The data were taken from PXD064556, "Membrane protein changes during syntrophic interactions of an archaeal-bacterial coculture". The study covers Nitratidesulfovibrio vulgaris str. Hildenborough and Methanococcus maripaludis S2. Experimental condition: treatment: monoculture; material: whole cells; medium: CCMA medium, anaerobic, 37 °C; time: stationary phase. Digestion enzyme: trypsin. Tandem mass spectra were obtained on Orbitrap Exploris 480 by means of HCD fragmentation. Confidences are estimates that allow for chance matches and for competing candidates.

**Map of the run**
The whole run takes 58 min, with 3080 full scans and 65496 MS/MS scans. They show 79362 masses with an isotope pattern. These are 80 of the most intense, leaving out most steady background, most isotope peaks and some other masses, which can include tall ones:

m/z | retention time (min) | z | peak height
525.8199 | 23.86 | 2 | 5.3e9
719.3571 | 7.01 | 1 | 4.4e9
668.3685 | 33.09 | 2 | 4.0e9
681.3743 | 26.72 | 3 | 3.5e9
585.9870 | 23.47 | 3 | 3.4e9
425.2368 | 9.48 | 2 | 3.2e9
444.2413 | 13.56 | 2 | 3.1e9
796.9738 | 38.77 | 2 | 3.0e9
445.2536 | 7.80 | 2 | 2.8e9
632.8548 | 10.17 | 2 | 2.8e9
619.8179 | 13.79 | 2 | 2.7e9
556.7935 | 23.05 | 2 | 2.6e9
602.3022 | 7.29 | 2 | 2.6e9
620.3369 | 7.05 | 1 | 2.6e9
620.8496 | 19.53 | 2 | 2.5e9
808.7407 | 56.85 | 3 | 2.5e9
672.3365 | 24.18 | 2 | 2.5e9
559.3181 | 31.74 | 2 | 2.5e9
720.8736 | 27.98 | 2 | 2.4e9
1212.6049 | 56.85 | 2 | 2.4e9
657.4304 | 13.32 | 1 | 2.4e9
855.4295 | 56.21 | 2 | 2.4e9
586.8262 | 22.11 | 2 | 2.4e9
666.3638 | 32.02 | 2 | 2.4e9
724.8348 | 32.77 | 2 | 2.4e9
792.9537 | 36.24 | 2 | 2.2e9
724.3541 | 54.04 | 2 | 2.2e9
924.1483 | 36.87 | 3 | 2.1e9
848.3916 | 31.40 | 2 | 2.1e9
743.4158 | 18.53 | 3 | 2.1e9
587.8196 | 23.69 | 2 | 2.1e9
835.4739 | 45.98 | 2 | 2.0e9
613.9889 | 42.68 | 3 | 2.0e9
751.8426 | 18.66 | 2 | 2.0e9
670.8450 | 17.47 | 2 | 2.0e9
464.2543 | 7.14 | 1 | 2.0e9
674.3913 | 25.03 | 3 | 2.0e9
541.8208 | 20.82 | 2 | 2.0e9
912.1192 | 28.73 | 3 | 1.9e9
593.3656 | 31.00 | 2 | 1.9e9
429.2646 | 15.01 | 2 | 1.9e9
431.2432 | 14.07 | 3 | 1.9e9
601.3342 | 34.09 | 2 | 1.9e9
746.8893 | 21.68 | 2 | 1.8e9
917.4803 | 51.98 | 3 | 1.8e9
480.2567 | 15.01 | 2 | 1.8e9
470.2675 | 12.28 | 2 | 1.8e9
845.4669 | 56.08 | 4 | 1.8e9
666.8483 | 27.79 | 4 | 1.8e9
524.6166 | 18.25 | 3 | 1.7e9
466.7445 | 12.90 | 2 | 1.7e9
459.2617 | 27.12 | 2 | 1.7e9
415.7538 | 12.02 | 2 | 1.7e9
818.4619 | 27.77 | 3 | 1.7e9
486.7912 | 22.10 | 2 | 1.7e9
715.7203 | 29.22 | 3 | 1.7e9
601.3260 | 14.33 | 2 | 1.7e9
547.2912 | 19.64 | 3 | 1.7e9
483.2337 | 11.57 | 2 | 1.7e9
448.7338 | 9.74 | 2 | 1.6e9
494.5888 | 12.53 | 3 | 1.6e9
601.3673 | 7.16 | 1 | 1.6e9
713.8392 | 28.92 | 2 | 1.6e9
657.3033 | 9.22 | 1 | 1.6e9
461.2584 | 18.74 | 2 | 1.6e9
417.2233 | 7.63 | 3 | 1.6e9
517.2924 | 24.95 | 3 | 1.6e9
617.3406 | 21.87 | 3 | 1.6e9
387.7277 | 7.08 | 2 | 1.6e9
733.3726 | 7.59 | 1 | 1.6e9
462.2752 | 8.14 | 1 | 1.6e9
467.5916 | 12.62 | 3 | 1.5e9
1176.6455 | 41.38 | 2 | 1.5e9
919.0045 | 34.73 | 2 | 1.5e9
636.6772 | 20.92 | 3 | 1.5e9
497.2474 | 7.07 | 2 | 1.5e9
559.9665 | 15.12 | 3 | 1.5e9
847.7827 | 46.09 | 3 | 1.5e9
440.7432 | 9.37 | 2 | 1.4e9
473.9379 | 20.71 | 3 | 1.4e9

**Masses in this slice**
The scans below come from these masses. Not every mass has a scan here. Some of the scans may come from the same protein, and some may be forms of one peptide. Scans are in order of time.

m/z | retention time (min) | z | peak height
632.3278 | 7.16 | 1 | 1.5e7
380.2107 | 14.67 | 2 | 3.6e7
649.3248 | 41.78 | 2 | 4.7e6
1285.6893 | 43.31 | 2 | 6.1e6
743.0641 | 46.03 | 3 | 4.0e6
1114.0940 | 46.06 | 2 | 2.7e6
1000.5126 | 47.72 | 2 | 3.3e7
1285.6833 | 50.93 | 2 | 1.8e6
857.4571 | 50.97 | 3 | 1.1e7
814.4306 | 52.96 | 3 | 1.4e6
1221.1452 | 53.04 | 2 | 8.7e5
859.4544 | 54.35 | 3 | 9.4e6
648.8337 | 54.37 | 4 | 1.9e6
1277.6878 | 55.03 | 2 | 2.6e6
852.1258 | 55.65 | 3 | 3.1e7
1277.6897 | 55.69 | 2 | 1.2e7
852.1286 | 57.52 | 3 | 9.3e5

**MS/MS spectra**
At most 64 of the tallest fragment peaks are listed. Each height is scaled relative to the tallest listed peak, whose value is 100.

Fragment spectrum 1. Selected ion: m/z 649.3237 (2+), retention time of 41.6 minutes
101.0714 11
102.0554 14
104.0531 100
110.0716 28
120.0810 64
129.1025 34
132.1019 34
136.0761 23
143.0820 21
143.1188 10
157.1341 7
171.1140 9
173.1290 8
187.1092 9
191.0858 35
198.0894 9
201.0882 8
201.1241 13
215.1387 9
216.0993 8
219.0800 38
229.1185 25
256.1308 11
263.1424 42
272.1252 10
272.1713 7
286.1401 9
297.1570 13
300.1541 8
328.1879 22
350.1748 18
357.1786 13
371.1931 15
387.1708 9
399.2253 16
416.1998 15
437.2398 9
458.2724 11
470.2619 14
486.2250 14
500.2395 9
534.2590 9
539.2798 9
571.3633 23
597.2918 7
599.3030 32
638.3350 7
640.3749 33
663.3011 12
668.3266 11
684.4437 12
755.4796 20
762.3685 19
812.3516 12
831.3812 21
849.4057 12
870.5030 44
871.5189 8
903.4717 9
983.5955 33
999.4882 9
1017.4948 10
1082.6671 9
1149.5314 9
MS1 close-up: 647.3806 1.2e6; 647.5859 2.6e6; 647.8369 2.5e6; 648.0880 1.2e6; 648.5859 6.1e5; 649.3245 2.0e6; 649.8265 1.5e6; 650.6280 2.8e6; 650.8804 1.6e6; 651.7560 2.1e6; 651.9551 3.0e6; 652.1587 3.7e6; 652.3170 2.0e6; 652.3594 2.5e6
Rank 1: LDVAAEYSVSML
How sure: 99%
Competing matches: none close
From: Methyl-coenzyme M reductase subunit beta (mcrB, Q6LWZ9)
Annotated peaks: 132.1019 -> y1, 263.1424 -> y2, 350.1748 -> y3, 229.1185 -> b2, 328.1879 -> b3, 399.2253 -> b4, 470.2619 -> b5, 599.3030 -> b6, 762.3685 -> b7, 849.4057 -> b8, 831.3812 -> b8-H2O, 1017.4948 -> b10-H2O, 201.1241 -> a2, 272.1252 -> int. AAE, 286.1401 -> int. DVA, 357.1786 -> int. DVAA, 371.1931 -> int. VAAE, 102.0554 -> E immonium, 104.0531 -> M immonium, 136.0761 -> Y immonium

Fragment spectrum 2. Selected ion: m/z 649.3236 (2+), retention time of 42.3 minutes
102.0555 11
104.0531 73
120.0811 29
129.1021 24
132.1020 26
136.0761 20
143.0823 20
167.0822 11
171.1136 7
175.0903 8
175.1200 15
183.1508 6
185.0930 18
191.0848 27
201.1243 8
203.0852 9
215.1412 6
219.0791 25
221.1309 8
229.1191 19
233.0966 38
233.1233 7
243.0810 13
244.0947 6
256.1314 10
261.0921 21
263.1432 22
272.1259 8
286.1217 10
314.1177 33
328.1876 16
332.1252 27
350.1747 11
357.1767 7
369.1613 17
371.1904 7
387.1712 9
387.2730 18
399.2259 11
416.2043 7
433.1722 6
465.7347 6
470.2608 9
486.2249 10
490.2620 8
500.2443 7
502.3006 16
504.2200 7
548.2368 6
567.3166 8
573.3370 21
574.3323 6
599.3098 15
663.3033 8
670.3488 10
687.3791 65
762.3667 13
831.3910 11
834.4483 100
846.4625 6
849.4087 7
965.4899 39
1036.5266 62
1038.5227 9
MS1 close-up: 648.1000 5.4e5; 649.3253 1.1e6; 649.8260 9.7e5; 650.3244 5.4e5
Same precursor as scan 1. Recurring here: scan 1's b4, b5, b6, b7, b8, y1, y2 and y3.
Rank 1: LDVAAEYSVSML
How sure: 99%
Competing matches: none close
From: Methyl-coenzyme M reductase subunit beta (mcrB, Q6LWZ9)
Annotated peaks: 132.1020 -> y1, 263.1432 -> y2, 350.1747 -> y3, 229.1191 -> b2, 328.1876 -> b3, 399.2259 -> b4, 470.2608 -> b5, 599.3098 -> b6, 762.3667 -> b7, 849.4087 -> b8, 831.3910 -> b8-H2O, 201.1243 -> a2, 272.1259 -> int. AAE, 357.1767 -> int. DVAA, 371.1904 -> int. VAAE, 102.0555 -> E immonium, 104.0531 -> M immonium, 136.0761 -> Y immonium

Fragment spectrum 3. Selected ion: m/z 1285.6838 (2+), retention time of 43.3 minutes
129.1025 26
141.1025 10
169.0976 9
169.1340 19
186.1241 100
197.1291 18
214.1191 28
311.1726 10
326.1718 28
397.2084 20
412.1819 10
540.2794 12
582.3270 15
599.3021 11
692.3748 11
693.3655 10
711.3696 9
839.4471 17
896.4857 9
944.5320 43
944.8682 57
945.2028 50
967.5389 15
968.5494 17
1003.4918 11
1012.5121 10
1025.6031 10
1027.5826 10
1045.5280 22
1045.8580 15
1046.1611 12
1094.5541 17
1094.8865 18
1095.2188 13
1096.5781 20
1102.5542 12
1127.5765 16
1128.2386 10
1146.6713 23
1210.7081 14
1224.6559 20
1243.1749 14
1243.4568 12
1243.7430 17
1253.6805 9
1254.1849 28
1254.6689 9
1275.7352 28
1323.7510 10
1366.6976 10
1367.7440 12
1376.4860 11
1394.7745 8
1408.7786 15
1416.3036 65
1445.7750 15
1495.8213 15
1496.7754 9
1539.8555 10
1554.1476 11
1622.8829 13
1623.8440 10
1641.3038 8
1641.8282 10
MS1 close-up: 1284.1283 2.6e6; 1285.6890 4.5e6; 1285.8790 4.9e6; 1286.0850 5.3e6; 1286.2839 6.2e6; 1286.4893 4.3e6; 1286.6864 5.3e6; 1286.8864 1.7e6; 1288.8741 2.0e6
Rank 1: LDVAAEYSVSM[Oxidation]LSTAMALKEALIK
How sure: 60%
Competing matches: another sequence or form (40%)
From: Methyl-coenzyme M reductase subunit beta (mcrB, Q6LWZ9), if the peptide is right
Annotated peaks: 1275.7352 -> y12, 1622.8829 -> y15, 599.3021 -> b6, 129.1025 -> y1-H2O, 896.4857 -> y17-NH3^2+, 1253.6805 -> parent-CH4SO^2+

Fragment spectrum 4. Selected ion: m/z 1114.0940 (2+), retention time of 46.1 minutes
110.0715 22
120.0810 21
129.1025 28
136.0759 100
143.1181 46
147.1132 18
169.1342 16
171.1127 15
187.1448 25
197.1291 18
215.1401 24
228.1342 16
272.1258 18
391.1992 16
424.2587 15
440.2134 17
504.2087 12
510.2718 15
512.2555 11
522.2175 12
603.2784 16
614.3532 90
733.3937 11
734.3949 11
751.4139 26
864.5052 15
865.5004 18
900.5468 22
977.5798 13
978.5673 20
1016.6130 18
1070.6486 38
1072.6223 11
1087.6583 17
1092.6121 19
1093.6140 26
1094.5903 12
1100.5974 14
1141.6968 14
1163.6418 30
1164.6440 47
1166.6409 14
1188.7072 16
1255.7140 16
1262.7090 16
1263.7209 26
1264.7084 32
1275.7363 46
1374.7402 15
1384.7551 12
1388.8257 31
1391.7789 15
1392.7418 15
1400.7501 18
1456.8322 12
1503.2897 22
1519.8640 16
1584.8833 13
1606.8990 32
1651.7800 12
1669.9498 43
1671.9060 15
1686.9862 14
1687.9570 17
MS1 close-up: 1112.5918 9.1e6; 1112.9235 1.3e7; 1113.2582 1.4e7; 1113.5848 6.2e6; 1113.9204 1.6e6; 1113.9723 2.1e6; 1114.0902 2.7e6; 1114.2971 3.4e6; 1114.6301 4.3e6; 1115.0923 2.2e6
Rank 1: AAEYSVSMLSTAMALKEALIK
How sure: 99%
Competing matches: none close
From: Methyl-coenzyme M reductase subunit beta (mcrB, Q6LWZ9)
Annotated peaks: 147.1132 -> y1, 1016.6130 -> y9, 1087.6583 -> y10, 1188.7072 -> y11, 1275.7363 -> y12, 1388.8257 -> y13, 1519.8640 -> y14, 1606.8990 -> y15, 272.1258 -> b3, 522.2175 -> b5, 129.1025 -> y1-H2O, 1687.9570 -> y16-H2O, 504.2087 -> b5-H2O, 603.2784 -> b6-H2O, 136.0759 -> Y immonium

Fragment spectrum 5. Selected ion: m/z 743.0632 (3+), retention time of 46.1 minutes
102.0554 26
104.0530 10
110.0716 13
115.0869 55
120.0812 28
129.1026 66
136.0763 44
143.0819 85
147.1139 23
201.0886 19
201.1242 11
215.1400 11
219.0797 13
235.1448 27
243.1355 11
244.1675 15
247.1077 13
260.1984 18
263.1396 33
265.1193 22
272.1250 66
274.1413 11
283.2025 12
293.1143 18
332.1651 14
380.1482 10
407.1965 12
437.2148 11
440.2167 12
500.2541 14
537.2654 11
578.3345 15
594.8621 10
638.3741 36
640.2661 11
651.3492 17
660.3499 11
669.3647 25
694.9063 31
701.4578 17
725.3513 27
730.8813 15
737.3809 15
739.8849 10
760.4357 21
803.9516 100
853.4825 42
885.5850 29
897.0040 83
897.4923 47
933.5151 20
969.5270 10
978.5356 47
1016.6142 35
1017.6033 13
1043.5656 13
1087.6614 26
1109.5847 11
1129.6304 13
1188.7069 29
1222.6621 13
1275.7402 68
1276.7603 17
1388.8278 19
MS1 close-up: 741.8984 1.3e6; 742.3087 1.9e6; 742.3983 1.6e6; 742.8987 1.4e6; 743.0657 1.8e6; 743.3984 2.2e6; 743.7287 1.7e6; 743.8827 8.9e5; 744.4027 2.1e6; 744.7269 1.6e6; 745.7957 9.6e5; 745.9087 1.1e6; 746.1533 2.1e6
The same neutral mass as scan 4, in a different charge state and at about the same time. Recurring here: scan 4's b3, y1, y9, y10, y11, y12 and y13.
Rank 1: AAEYSVSMLSTAMALKEALIK
How sure: 99%
Competing matches: none close
From: Methyl-coenzyme M reductase subunit beta (mcrB, Q6LWZ9)
Annotated peaks: 147.1139 -> y1, 260.1984 -> y2, 701.4578 -> y6, 885.5850 -> y8, 1016.6142 -> y9, 1087.6614 -> y10, 1188.7069 -> y11, 594.8621 -> y11^2+, 1275.7402 -> y12, 638.3741 -> y12^2+, 1388.8278 -> y13, 760.4357 -> y14^2+, 803.9516 -> y15^2+, 853.4825 -> y16^2+, 897.0040 -> y17^2+, 978.5356 -> y18^2+, 143.0819 -> b2, 272.1250 -> b3, 129.1026 -> y1-H2O, 969.5270 -> y18-H2O^2+, 115.0869 -> a2, 201.0886 -> int. AE, 201.1242 -> int. LS, 219.0797 -> int. SM, 265.1193 -> int. EY-CO, 274.1413 -> int. SVS, 293.1143 -> int. EY, 332.1651 -> int. SML, 380.1482 -> int. EYS, 102.0554 -> E immonium, 104.0530 -> M immonium, 136.0763 -> Y immonium

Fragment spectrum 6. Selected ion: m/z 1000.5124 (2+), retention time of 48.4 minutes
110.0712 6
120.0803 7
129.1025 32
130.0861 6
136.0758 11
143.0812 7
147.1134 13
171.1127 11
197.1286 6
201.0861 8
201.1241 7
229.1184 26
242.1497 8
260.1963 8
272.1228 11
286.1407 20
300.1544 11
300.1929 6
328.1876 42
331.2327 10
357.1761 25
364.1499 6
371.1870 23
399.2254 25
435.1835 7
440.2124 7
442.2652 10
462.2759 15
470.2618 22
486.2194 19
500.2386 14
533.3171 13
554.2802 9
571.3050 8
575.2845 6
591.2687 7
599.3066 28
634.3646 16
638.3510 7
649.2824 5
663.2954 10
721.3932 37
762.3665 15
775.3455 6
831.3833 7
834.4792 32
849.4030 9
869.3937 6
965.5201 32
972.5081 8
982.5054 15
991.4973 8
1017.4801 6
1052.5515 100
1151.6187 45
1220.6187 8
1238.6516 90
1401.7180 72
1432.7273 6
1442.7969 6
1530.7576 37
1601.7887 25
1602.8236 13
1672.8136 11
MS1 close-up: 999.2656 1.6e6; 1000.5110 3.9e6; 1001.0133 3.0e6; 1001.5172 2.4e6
Relative to scan 1, this peptide measures about 702.38 Da heavier. Shared peaks include scan 1's b2, b3, b4, b5, b6, b7 and b8. Shifted by that mass: that scan's y1 to 834.4792 (y8 here), y2 to 965.5201 (y9 here), y3 to 1052.5515 (y10 here).
Rank 1: LDVAAEYSVSMLSTAMALK
How sure: 99%
Competing matches: none close
From: Methyl-coenzyme M reductase subunit beta (mcrB, Q6LWZ9)
Annotated peaks: 147.1134 -> y1, 260.1963 -> y2, 331.2327 -> y3, 462.2759 -> y4, 533.3171 -> y5, 634.3646 -> y6, 721.3932 -> y7, 834.4792 -> y8, 965.5201 -> y9, 1052.5515 -> y10, 1151.6187 -> y11, 1238.6516 -> y12, 1401.7180 -> y13, 1530.7576 -> y14, 1601.7887 -> y15, 1672.8136 -> y16, 229.1184 -> b2, 328.1876 -> b3, 399.2254 -> b4, 470.2618 -> b5, 599.3066 -> b6, 762.3665 -> b7, 849.4030 -> b8, 129.1025 -> y1-H2O, 130.0861 -> y1-NH3, 831.3833 -> b8-H2O, 1017.4801 -> b10-H2O, 201.1241 -> a2, 300.1929 -> a3, 442.2652 -> a5, 991.4973 -> parent-H2O^2+, 143.0812 -> int. AA, 171.1127 -> int. VA, 201.0861 -> int. AE, 242.1497 -> int. VAA, 272.1228 -> int. AAE, 286.1407 -> int. DVA, 357.1761 -> int. DVAA, 364.1499 -> int. AEY, 136.0758 -> Y immonium

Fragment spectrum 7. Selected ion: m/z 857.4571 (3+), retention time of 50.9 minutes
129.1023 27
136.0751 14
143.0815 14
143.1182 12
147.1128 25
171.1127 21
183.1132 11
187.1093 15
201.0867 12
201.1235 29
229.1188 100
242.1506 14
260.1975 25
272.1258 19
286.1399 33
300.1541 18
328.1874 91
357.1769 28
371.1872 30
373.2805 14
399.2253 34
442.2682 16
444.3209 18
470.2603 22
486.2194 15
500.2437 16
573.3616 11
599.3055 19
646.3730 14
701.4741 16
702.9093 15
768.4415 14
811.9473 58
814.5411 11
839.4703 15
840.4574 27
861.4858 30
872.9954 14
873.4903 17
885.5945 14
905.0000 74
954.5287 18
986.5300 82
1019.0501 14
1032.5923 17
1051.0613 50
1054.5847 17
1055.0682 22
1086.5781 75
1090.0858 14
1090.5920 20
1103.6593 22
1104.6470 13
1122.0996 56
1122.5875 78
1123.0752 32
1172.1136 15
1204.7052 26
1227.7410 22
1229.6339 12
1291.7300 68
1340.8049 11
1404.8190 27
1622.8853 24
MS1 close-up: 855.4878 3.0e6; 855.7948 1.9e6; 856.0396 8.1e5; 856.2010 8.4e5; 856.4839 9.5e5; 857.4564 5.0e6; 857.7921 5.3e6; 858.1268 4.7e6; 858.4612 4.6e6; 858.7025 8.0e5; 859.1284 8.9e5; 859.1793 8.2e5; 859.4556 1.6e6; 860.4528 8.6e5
Against scan 5, the neutral mass is about 343.18 Da heavier. Recurring here: scan 5's y1, y2 and y8.
Rank 1: LDVAAEYSVSMLSTAM[Oxidation]ALKEALIK
How sure: 99%
Competing matches: none close
From: Methyl-coenzyme M reductase subunit beta (mcrB, Q6LWZ9)
Annotated peaks: 147.1128 -> y1, 260.1975 -> y2, 373.2805 -> y3, 444.3209 -> y4, 573.3616 -> y5, 814.5411 -> y7, 885.5945 -> y8, 1103.6593 -> y10, 1204.7052 -> y11, 1291.7300 -> y12, 646.3730 -> y12^2+, 1404.8190 -> y13, 702.9093 -> y13^2+, 768.4415 -> y14^2+, 1622.8853 -> y15, 811.9473 -> y15^2+, 861.4858 -> y16^2+, 905.0000 -> y17^2+, 986.5300 -> y18^2+, 1051.0613 -> y19^2+, 1086.5781 -> y20^2+, 1122.0996 -> y21^2+, 229.1188 -> b2, 328.1874 -> b3, 399.2253 -> b4, 470.2603 -> b5, 599.3055 -> b6, 129.1023 -> y1-H2O, 1227.7410 -> y12-CH4SO, 872.9954 -> y17-CH4SO^2+, 954.5287 -> y18-CH4SO^2+, 1019.0501 -> y19-CH4SO^2+, 1090.0858 -> y21-CH4SO^2+, 201.1235 -> a2, 442.2682 -> a5, 143.0815 -> int. AA, 143.1182 -> int. VA-CO, 171.1127 -> int. VA, 187.1093 -> int. SV, 201.0867 -> int. AE, 242.1506 -> int. VAA, 272.1258 -> int. AAE, 286.1399 -> int. DVA, 357.1769 -> int. DVAA, 136.0751 -> Y immonium, 873.4903 -> y17-CH4SO^2+ isotope, 1090.5920 -> y21-CH4SO^2+ isotope

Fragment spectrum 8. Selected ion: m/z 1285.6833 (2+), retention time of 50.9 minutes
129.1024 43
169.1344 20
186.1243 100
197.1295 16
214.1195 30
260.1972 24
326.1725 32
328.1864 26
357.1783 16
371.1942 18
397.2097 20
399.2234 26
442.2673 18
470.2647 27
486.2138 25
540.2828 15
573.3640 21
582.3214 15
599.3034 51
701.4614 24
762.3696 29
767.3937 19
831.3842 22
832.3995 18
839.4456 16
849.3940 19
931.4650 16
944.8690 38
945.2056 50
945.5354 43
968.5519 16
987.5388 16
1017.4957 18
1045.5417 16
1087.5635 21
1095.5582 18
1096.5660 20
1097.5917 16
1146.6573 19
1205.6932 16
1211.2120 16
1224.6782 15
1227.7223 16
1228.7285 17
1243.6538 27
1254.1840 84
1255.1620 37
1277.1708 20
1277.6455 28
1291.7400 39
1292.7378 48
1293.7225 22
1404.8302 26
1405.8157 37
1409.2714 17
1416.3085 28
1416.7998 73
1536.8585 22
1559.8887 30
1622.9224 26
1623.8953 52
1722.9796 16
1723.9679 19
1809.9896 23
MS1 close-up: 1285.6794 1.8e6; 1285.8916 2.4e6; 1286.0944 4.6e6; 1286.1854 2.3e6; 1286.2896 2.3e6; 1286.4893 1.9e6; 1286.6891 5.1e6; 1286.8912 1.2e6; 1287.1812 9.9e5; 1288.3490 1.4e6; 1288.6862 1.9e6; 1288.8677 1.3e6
Same neutral mass as scan 7, in a different charge state and at about the same time. Recurring here: scan 7's b3, b4, b5, b6, y2, y5, y12 and y13.
Rank 1: LDVAAEYSVSMLSTAM[Oxidation]ALKEALIK
How sure: 90%
Competing matches: none close
From: Methyl-coenzyme M reductase subunit beta (mcrB, Q6LWZ9)
Annotated peaks: 260.1972 -> y2, 573.3640 -> y5, 701.4614 -> y6, 1291.7400 -> y12, 1404.8302 -> y13, 328.1864 -> b3, 399.2234 -> b4, 470.2647 -> b5, 599.3034 -> b6, 762.3696 -> b7, 849.3940 -> b8, 129.1024 -> y1-H2O, 831.3842 -> b8-H2O, 1017.4957 -> b10-H2O, 442.2673 -> a5, 1277.1708 -> parent-NH3^2+, 357.1783 -> int. DVAA, 371.1942 -> int. VAAE, 1292.7378 -> y12 isotope

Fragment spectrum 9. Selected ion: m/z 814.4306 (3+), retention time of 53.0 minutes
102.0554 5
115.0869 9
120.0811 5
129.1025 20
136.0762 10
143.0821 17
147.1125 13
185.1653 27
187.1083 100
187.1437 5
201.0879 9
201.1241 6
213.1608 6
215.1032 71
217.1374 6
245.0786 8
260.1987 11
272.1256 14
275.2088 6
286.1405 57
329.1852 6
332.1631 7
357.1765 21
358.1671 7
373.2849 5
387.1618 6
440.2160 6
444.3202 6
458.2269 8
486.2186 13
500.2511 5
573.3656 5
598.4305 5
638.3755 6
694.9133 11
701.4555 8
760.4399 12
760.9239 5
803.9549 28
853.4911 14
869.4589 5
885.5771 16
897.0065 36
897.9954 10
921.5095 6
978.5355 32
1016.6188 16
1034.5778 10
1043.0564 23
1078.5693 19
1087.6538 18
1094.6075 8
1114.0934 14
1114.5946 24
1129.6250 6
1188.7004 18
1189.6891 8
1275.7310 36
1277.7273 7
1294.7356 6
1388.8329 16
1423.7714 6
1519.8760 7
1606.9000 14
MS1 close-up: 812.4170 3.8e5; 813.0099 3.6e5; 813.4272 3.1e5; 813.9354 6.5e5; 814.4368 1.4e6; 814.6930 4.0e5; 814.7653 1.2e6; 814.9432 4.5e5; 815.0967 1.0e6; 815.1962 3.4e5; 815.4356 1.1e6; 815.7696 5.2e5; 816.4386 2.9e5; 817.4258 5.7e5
Against scan 4, the neutral mass is about 214.10 Da heavier. Recurring here: that scan's y1, y9, y10, y11, y12, y13, y14 and y15. Shifted by that mass: scan 4's b3 to 486.2186 (b5 here).
Rank 1: DVAAEYSVSMLSTAMALKEALIK
How sure: 99%
Competing matches: none close
From: Methyl-coenzyme M reductase subunit beta (mcrB, Q6LWZ9)
Annotated peaks: 147.1125 -> y1, 260.1987 -> y2, 373.2849 -> y3, 187.1437 -> y3^2+, 444.3202 -> y4, 573.3656 -> y5, 701.4555 -> y6, 885.5771 -> y8, 1016.6188 -> y9, 1087.6538 -> y10, 1188.7004 -> y11, 1275.7310 -> y12, 638.3755 -> y12^2+, 1388.8329 -> y13, 694.9133 -> y13^2+, 1519.8760 -> y14, 760.4399 -> y14^2+, 1606.9000 -> y15, 803.9549 -> y15^2+, 853.4911 -> y16^2+, 897.0065 -> y17^2+, 978.5355 -> y18^2+, 1043.0564 -> y19^2+, 1078.5693 -> y20^2+, 1114.0934 -> y21^2+, 215.1032 -> b2, 286.1405 -> b3, 357.1765 -> b4, 486.2186 -> b5, 129.1025 -> y1-H2O, 187.1083 -> a2, 329.1852 -> a4, 458.2269 -> a5, 115.0869 -> int. AA-CO, 143.0821 -> int. AA, 201.0879 -> int. AE, 201.1241 -> int. LS, 272.1256 -> int. AAE, 332.1631 -> int. SML, 102.0554 -> E immonium, 136.0762 -> Y immonium, 1114.5946 -> y21^2+ isotope

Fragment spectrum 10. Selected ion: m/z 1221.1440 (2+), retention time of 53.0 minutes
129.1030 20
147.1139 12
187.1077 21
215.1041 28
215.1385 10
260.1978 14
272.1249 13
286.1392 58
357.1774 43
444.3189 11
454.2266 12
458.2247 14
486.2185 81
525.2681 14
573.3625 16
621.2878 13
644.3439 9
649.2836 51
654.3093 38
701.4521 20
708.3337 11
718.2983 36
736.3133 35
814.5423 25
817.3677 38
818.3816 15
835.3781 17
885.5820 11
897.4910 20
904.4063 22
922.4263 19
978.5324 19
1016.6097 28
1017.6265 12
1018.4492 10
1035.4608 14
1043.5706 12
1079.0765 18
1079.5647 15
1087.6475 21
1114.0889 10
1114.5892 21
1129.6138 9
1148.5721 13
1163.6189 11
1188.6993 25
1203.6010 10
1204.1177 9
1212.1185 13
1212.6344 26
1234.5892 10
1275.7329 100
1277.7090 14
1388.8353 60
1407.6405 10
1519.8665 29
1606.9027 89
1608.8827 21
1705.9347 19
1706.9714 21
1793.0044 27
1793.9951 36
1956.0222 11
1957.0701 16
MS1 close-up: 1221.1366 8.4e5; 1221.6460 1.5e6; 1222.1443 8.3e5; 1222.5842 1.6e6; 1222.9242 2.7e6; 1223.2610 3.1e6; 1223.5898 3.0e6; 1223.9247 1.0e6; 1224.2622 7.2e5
Same neutral mass as scan 9, in a different charge state and at about the same time. Shared peaks include that scan's y10, y11, y12, y13, y14, y15, y18^2+ and y21^2+.
Rank 1: DVAAEYSVSMLSTAMALKEALIK
How sure: 99%
Competing matches: none close
From: Methyl-coenzyme M reductase subunit beta (mcrB, Q6LWZ9)
Annotated peaks: 147.1139 -> y1, 260.1978 -> y2, 444.3189 -> y4, 573.3625 -> y5, 701.4521 -> y6, 814.5423 -> y7, 885.5820 -> y8, 1016.6097 -> y9, 1087.6475 -> y10, 1188.6993 -> y11, 1275.7329 -> y12, 1388.8353 -> y13, 1519.8665 -> y14, 1606.9027 -> y15, 1705.9347 -> y16, 1793.0044 -> y17, 1956.0222 -> y18, 978.5324 -> y18^2+, 1114.0889 -> y21^2+, 1163.6189 -> y22^2+, 215.1041 -> b2, 286.1392 -> b3, 357.1774 -> b4, 486.2185 -> b5, 649.2836 -> b6, 736.3133 -> b7, 835.3781 -> b8, 922.4263 -> b9, 129.1030 -> y1-H2O, 718.2983 -> b7-H2O, 817.3677 -> b8-H2O, 904.4063 -> b9-H2O, 1035.4608 -> b10-H2O, 1407.6405 -> b14-H2O, 187.1077 -> a2, 458.2247 -> a5, 621.2878 -> a6, 1212.1185 -> parent-H2O^2+, 1212.6344 -> parent-NH3^2+, 272.1249 -> int. AAE, 1114.5892 -> y21^2+ isotope, 1793.9951 -> y17 isotope

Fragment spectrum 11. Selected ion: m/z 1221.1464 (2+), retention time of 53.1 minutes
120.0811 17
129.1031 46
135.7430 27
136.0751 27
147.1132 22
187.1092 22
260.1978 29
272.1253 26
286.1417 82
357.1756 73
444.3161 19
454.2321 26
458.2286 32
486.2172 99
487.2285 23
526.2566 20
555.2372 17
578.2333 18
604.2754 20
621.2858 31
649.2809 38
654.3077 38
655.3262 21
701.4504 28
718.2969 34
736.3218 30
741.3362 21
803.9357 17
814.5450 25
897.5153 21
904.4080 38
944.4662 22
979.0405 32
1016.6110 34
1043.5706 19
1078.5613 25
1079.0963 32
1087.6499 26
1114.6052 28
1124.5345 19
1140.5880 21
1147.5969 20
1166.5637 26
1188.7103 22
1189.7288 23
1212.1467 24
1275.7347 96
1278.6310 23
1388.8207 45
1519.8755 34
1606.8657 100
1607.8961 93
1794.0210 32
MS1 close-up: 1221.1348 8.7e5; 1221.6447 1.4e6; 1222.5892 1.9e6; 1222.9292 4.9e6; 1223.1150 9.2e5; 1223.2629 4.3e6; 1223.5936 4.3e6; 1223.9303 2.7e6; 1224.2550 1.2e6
The same precursor as scan 10 and at about the same time. Shared peaks include that scan's y6, y7, y9, y10, y11, y12, y13 and y14.
Rank 1: DVAAEYSVSMLSTAMALKEALIK
How sure: 99%
Competing matches: none close
From: Methyl-coenzyme M reductase subunit beta (mcrB, Q6LWZ9)
Annotated peaks: 147.1132 -> y1, 260.1978 -> y2, 444.3161 -> y4, 701.4504 -> y6, 814.5450 -> y7, 1016.6110 -> y9, 1087.6499 -> y10, 1188.7103 -> y11, 1275.7347 -> y12, 1388.8207 -> y13, 1519.8755 -> y14, 1606.8657 -> y15, 803.9357 -> y15^2+, 1078.5613 -> y20^2+, 286.1417 -> b3, 357.1756 -> b4, 486.2172 -> b5, 649.2809 -> b6, 736.3218 -> b7, 129.1031 -> y1-H2O, 718.2969 -> b7-H2O, 904.4080 -> b9-H2O, 187.1092 -> a2, 621.2858 -> a6, 1212.1467 -> parent-H2O^2+, 272.1253 -> int. AAE, 136.0751 -> Y immonium

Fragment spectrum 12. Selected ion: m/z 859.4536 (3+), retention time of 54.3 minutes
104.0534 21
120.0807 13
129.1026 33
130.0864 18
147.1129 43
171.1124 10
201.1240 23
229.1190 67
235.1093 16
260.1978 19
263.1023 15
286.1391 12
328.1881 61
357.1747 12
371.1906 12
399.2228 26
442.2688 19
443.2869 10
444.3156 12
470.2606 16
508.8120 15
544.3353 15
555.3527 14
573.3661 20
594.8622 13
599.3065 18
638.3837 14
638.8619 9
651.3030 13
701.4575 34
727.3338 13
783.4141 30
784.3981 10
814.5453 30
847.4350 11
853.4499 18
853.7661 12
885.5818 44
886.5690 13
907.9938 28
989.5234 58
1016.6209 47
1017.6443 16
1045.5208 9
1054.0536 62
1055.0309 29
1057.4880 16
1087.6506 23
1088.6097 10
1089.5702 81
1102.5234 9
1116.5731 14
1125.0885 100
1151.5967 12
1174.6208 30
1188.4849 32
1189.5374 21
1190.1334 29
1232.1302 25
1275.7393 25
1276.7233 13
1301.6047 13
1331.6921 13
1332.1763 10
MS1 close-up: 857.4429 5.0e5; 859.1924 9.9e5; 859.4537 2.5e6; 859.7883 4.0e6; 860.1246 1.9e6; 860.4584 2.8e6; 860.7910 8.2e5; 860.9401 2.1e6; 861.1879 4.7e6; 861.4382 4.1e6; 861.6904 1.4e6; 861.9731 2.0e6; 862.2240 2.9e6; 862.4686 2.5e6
Rank 1: not identified

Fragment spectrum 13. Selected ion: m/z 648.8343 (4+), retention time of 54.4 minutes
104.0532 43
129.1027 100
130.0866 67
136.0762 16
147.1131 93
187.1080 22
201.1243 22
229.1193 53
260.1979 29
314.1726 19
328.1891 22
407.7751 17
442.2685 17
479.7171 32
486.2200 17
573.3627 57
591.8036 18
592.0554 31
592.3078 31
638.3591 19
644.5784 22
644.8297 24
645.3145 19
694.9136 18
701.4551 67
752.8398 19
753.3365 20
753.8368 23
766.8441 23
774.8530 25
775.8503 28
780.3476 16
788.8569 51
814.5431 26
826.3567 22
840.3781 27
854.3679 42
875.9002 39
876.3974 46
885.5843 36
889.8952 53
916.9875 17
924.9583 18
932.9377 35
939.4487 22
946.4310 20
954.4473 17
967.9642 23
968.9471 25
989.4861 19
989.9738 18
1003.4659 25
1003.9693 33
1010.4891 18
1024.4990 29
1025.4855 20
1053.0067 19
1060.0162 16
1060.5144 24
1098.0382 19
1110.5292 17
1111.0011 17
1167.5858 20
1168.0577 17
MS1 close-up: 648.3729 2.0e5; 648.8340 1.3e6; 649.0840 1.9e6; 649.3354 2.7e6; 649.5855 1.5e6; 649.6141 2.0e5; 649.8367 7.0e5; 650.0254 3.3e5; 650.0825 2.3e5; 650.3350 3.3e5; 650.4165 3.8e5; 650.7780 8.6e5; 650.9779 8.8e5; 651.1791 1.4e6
Rank 1: LDVAAEYSVSMLSTAMALKEALIK with a potassium ion in place of a proton (+37.956 Da); the site is not settled
How sure: 40%
Competing matches: another sequence or form (60%)
From: Methyl-coenzyme M reductase subunit beta (mcrB, Q6LWZ9), if the peptide is right
Annotated peaks: 147.1131 -> y1, 260.1979 -> y2, 573.3627 -> y5, 701.4551 -> y6, 814.5431 -> y7, 407.7751 -> y7^2+, 885.5843 -> y8, 694.9136 -> y13^2+, 591.8036 -> y22^4+, 229.1193 -> b2, 328.1891 -> b3, 1010.4891 -> b19^2+, 1110.5292 -> b21^2+, 129.1027 -> y1-H2O, 130.0866 -> y1-NH3, 201.1243 -> a2, 644.5784 -> parent-NH3^4+, 314.1726 -> int. EAL, 442.2685 -> int. ALKE, 104.0532 -> M immonium, 136.0762 -> Y immonium, 592.0554 -> y22^4+ isotope, 592.3078 -> y22^4+ 2nd isotope, 644.8297 -> parent-NH3^4+ isotope

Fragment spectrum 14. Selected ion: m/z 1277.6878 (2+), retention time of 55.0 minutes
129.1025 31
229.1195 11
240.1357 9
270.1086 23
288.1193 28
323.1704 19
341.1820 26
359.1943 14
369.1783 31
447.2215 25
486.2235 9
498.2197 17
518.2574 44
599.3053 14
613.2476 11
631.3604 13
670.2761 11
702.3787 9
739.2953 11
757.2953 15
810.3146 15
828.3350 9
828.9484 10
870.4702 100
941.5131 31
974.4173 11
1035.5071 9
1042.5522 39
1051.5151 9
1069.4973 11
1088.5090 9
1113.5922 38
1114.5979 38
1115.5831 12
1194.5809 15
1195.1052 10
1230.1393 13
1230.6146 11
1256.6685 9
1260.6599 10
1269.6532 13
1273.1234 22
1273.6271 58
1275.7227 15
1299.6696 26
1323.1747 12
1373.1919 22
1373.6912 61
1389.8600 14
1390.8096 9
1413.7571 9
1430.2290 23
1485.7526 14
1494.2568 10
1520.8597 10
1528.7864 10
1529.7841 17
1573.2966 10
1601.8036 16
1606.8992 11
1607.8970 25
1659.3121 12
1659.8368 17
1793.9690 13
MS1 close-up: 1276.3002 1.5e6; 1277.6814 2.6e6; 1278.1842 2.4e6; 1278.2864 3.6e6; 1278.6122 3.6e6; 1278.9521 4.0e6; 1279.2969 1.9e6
Compared with scan 7, this peptide measures about 15.99 Da lighter. Recurring here: that scan's b2 and b6. Shifted by that mass: scan 7's y12 to 1275.7227, y15 to 1606.8992.
Rank 1: LDVAAEYSVSMLSTAMALKEALIK
How sure: 60%
Competing matches: another sequence or form (40%)
From: Methyl-coenzyme M reductase subunit beta (mcrB, Q6LWZ9), if the peptide is right
Annotated peaks: 1275.7227 -> y12, 1606.8992 -> y15, 229.1195 -> b2, 599.3053 -> b6, 1035.5071 -> b10, 129.1025 -> y1-H2O
Another precursor seems to contribute: EGTVEDGSAQITVSASAESDEIKDLWATAPAAIAGQDK [z=3] - 288.1193 -> b3, 447.2215 -> y4, 518.2574 -> y5, 702.3787 -> y7, 870.4702 -> y9, 941.5131 -> y10, 974.4173 -> b10, 1042.5522 -> y11, 1113.5922 -> y12, 1299.6696 -> y13

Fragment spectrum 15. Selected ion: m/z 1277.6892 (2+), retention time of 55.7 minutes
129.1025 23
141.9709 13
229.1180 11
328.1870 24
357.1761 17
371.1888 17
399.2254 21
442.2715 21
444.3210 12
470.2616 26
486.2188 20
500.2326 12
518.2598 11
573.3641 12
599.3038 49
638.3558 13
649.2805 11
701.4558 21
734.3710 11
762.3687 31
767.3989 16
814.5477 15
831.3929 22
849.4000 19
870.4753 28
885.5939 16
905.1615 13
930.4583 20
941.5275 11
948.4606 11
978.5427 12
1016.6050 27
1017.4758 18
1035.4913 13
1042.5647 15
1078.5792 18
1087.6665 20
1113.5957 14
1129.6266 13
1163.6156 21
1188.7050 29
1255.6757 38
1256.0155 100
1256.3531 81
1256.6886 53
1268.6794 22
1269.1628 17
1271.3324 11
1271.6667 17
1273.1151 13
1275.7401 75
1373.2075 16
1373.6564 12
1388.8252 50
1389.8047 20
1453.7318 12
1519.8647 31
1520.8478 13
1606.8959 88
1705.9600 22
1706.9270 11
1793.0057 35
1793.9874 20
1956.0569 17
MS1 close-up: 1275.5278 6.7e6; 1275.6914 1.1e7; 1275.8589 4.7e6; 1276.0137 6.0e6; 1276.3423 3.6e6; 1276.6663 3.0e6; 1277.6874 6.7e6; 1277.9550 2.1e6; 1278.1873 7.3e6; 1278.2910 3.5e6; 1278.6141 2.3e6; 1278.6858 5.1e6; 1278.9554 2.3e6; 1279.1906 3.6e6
Against scan 7, this peptide measures about 15.99 Da lighter. Recurring here: scan 7's b3, b4, b5, b6, y4, y5, y7 and y8. Moved by the same mass: that scan's y10 to 1087.6665, y11 to 1188.7050, y12 to 1275.7401, y13 to 1388.8252, y15 to 1606.8959.
Rank 1: LDVAAEYSVSMLSTAMALKEALIK
How sure: 99%
Competing matches: none close
From: Methyl-coenzyme M reductase subunit beta (mcrB, Q6LWZ9)
Annotated peaks: 444.3210 -> y4, 573.3641 -> y5, 701.4558 -> y6, 814.5477 -> y7, 885.5939 -> y8, 1016.6050 -> y9, 1087.6665 -> y10, 1188.7050 -> y11, 1275.7401 -> y12, 1388.8252 -> y13, 1519.8647 -> y14, 1606.8959 -> y15, 1705.9600 -> y16, 1793.0057 -> y17, 1956.0569 -> y18, 978.5427 -> y18^2+, 1078.5792 -> y20^2+, 1163.6156 -> y22^2+, 229.1180 -> b2, 328.1870 -> b3, 399.2254 -> b4, 470.2616 -> b5, 599.3038 -> b6, 762.3687 -> b7, 849.4000 -> b8, 948.4606 -> b9, 1035.4913 -> b10, 129.1025 -> y1-H2O, 831.3929 -> b8-H2O, 930.4583 -> b9-H2O, 1017.4758 -> b10-H2O, 734.3710 -> a7, 1268.6794 -> parent-H2O^2+, 1269.1628 -> parent-NH3^2+, 357.1761 -> int. DVAA

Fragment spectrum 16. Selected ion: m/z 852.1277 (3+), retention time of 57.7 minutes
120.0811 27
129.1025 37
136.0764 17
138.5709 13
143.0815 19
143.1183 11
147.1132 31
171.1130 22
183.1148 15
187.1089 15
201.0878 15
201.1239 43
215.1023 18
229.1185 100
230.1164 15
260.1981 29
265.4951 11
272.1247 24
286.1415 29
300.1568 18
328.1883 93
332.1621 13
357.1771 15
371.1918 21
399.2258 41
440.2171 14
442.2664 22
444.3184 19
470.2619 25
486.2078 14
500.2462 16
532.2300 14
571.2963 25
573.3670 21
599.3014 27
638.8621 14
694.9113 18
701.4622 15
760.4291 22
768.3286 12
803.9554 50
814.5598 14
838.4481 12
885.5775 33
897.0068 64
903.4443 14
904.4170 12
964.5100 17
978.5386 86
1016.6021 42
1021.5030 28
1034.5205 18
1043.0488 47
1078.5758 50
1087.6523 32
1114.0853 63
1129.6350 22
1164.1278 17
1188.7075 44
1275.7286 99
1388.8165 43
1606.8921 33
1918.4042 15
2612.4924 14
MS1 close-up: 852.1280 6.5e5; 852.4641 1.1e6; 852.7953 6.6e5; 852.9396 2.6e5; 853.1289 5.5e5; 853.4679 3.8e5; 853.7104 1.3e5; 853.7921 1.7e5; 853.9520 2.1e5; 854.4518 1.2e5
The same neutral mass as scan 15, at another charge, but 2 min later. Shared peaks include scan 15's y9, y10, y11, y12, y13, y15, y18^2+ and y20^2+.
Rank 1: LDVAAEYSVSMLSTAMALKEALIK
How sure: 99%
Competing matches: none close
From: Methyl-coenzyme M reductase subunit beta (mcrB, Q6LWZ9)
Annotated peaks: 147.1132 -> y1, 260.1981 -> y2, 444.3184 -> y4, 573.3670 -> y5, 701.4622 -> y6, 885.5775 -> y8, 1016.6021 -> y9, 1087.6523 -> y10, 1188.7075 -> y11, 1275.7286 -> y12, 1388.8165 -> y13, 694.9113 -> y13^2+, 760.4291 -> y14^2+, 1606.8921 -> y15, 803.9554 -> y15^2+, 897.0068 -> y17^2+, 978.5386 -> y18^2+, 1043.0488 -> y19^2+, 1078.5758 -> y20^2+, 1114.0853 -> y21^2+, 229.1185 -> b2, 328.1883 -> b3, 399.2258 -> b4, 470.2619 -> b5, 599.3014 -> b6, 129.1025 -> y1-H2O, 1034.5205 -> y19-NH3^2+, 201.1239 -> a2, 442.2664 -> a5, 143.0815 -> int. AA, 143.1183 -> int. VA-CO, 171.1130 -> int. VA, 187.1089 -> int. SV, 201.0878 -> int. AE, 215.1023 -> int. DV, 272.1247 -> int. AAE, 286.1415 -> int. DVA, 332.1621 -> int. SML, 357.1771 -> int. DVAA, 371.1918 -> int. VAAE, 136.0764 -> Y immonium

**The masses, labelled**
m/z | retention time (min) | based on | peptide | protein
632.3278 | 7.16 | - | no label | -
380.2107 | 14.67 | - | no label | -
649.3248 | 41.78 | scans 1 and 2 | LDVAAEYSVSML | mcrB
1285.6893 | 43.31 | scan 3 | LDVAAEYSVSM[Oxidation]LSTAMALKEALIK (uncertain) | mcrB, if the peptide is right
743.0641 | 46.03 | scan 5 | AAEYSVSMLSTAMALKEALIK | mcrB
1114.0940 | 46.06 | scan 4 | AAEYSVSMLSTAMALKEALIK | mcrB
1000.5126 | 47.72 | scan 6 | LDVAAEYSVSMLSTAMALK | mcrB
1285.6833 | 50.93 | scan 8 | LDVAAEYSVSMLSTAM[Oxidation]ALKEALIK | mcrB
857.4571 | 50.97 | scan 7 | LDVAAEYSVSMLSTAM[Oxidation]ALKEALIK | mcrB
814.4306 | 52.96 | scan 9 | DVAAEYSVSMLSTAMALKEALIK | mcrB
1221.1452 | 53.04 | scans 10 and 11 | DVAAEYSVSMLSTAMALKEALIK | mcrB
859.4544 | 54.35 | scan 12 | no label | -
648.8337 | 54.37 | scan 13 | LDVAAEYSVSMLSTAMALKEALIK + a potassium ion in place of a proton (+37.956 Da) (site open) (only a guess) | mcrB, if the peptide is right
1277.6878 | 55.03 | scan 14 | LDVAAEYSVSMLSTAMALKEALIK (uncertain) | mcrB, if the peptide is right
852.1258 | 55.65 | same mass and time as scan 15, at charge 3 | LDVAAEYSVSMLSTAMALKEALIK | mcrB
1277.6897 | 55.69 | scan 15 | LDVAAEYSVSMLSTAMALKEALIK | mcrB
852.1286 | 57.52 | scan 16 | LDVAAEYSVSMLSTAMALKEALIK | mcrB

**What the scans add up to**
- Scans 1, 2, 4, 5, 6, 7, 8, 9, 10, 11, 15 and 16: 5 peptides of Methyl-coenzyme M reductase subunit beta (mcrB, Q6LWZ9). These scans cover residues 121-144 of its 443 residues. Scans 3, 13 and 14 may belong here too.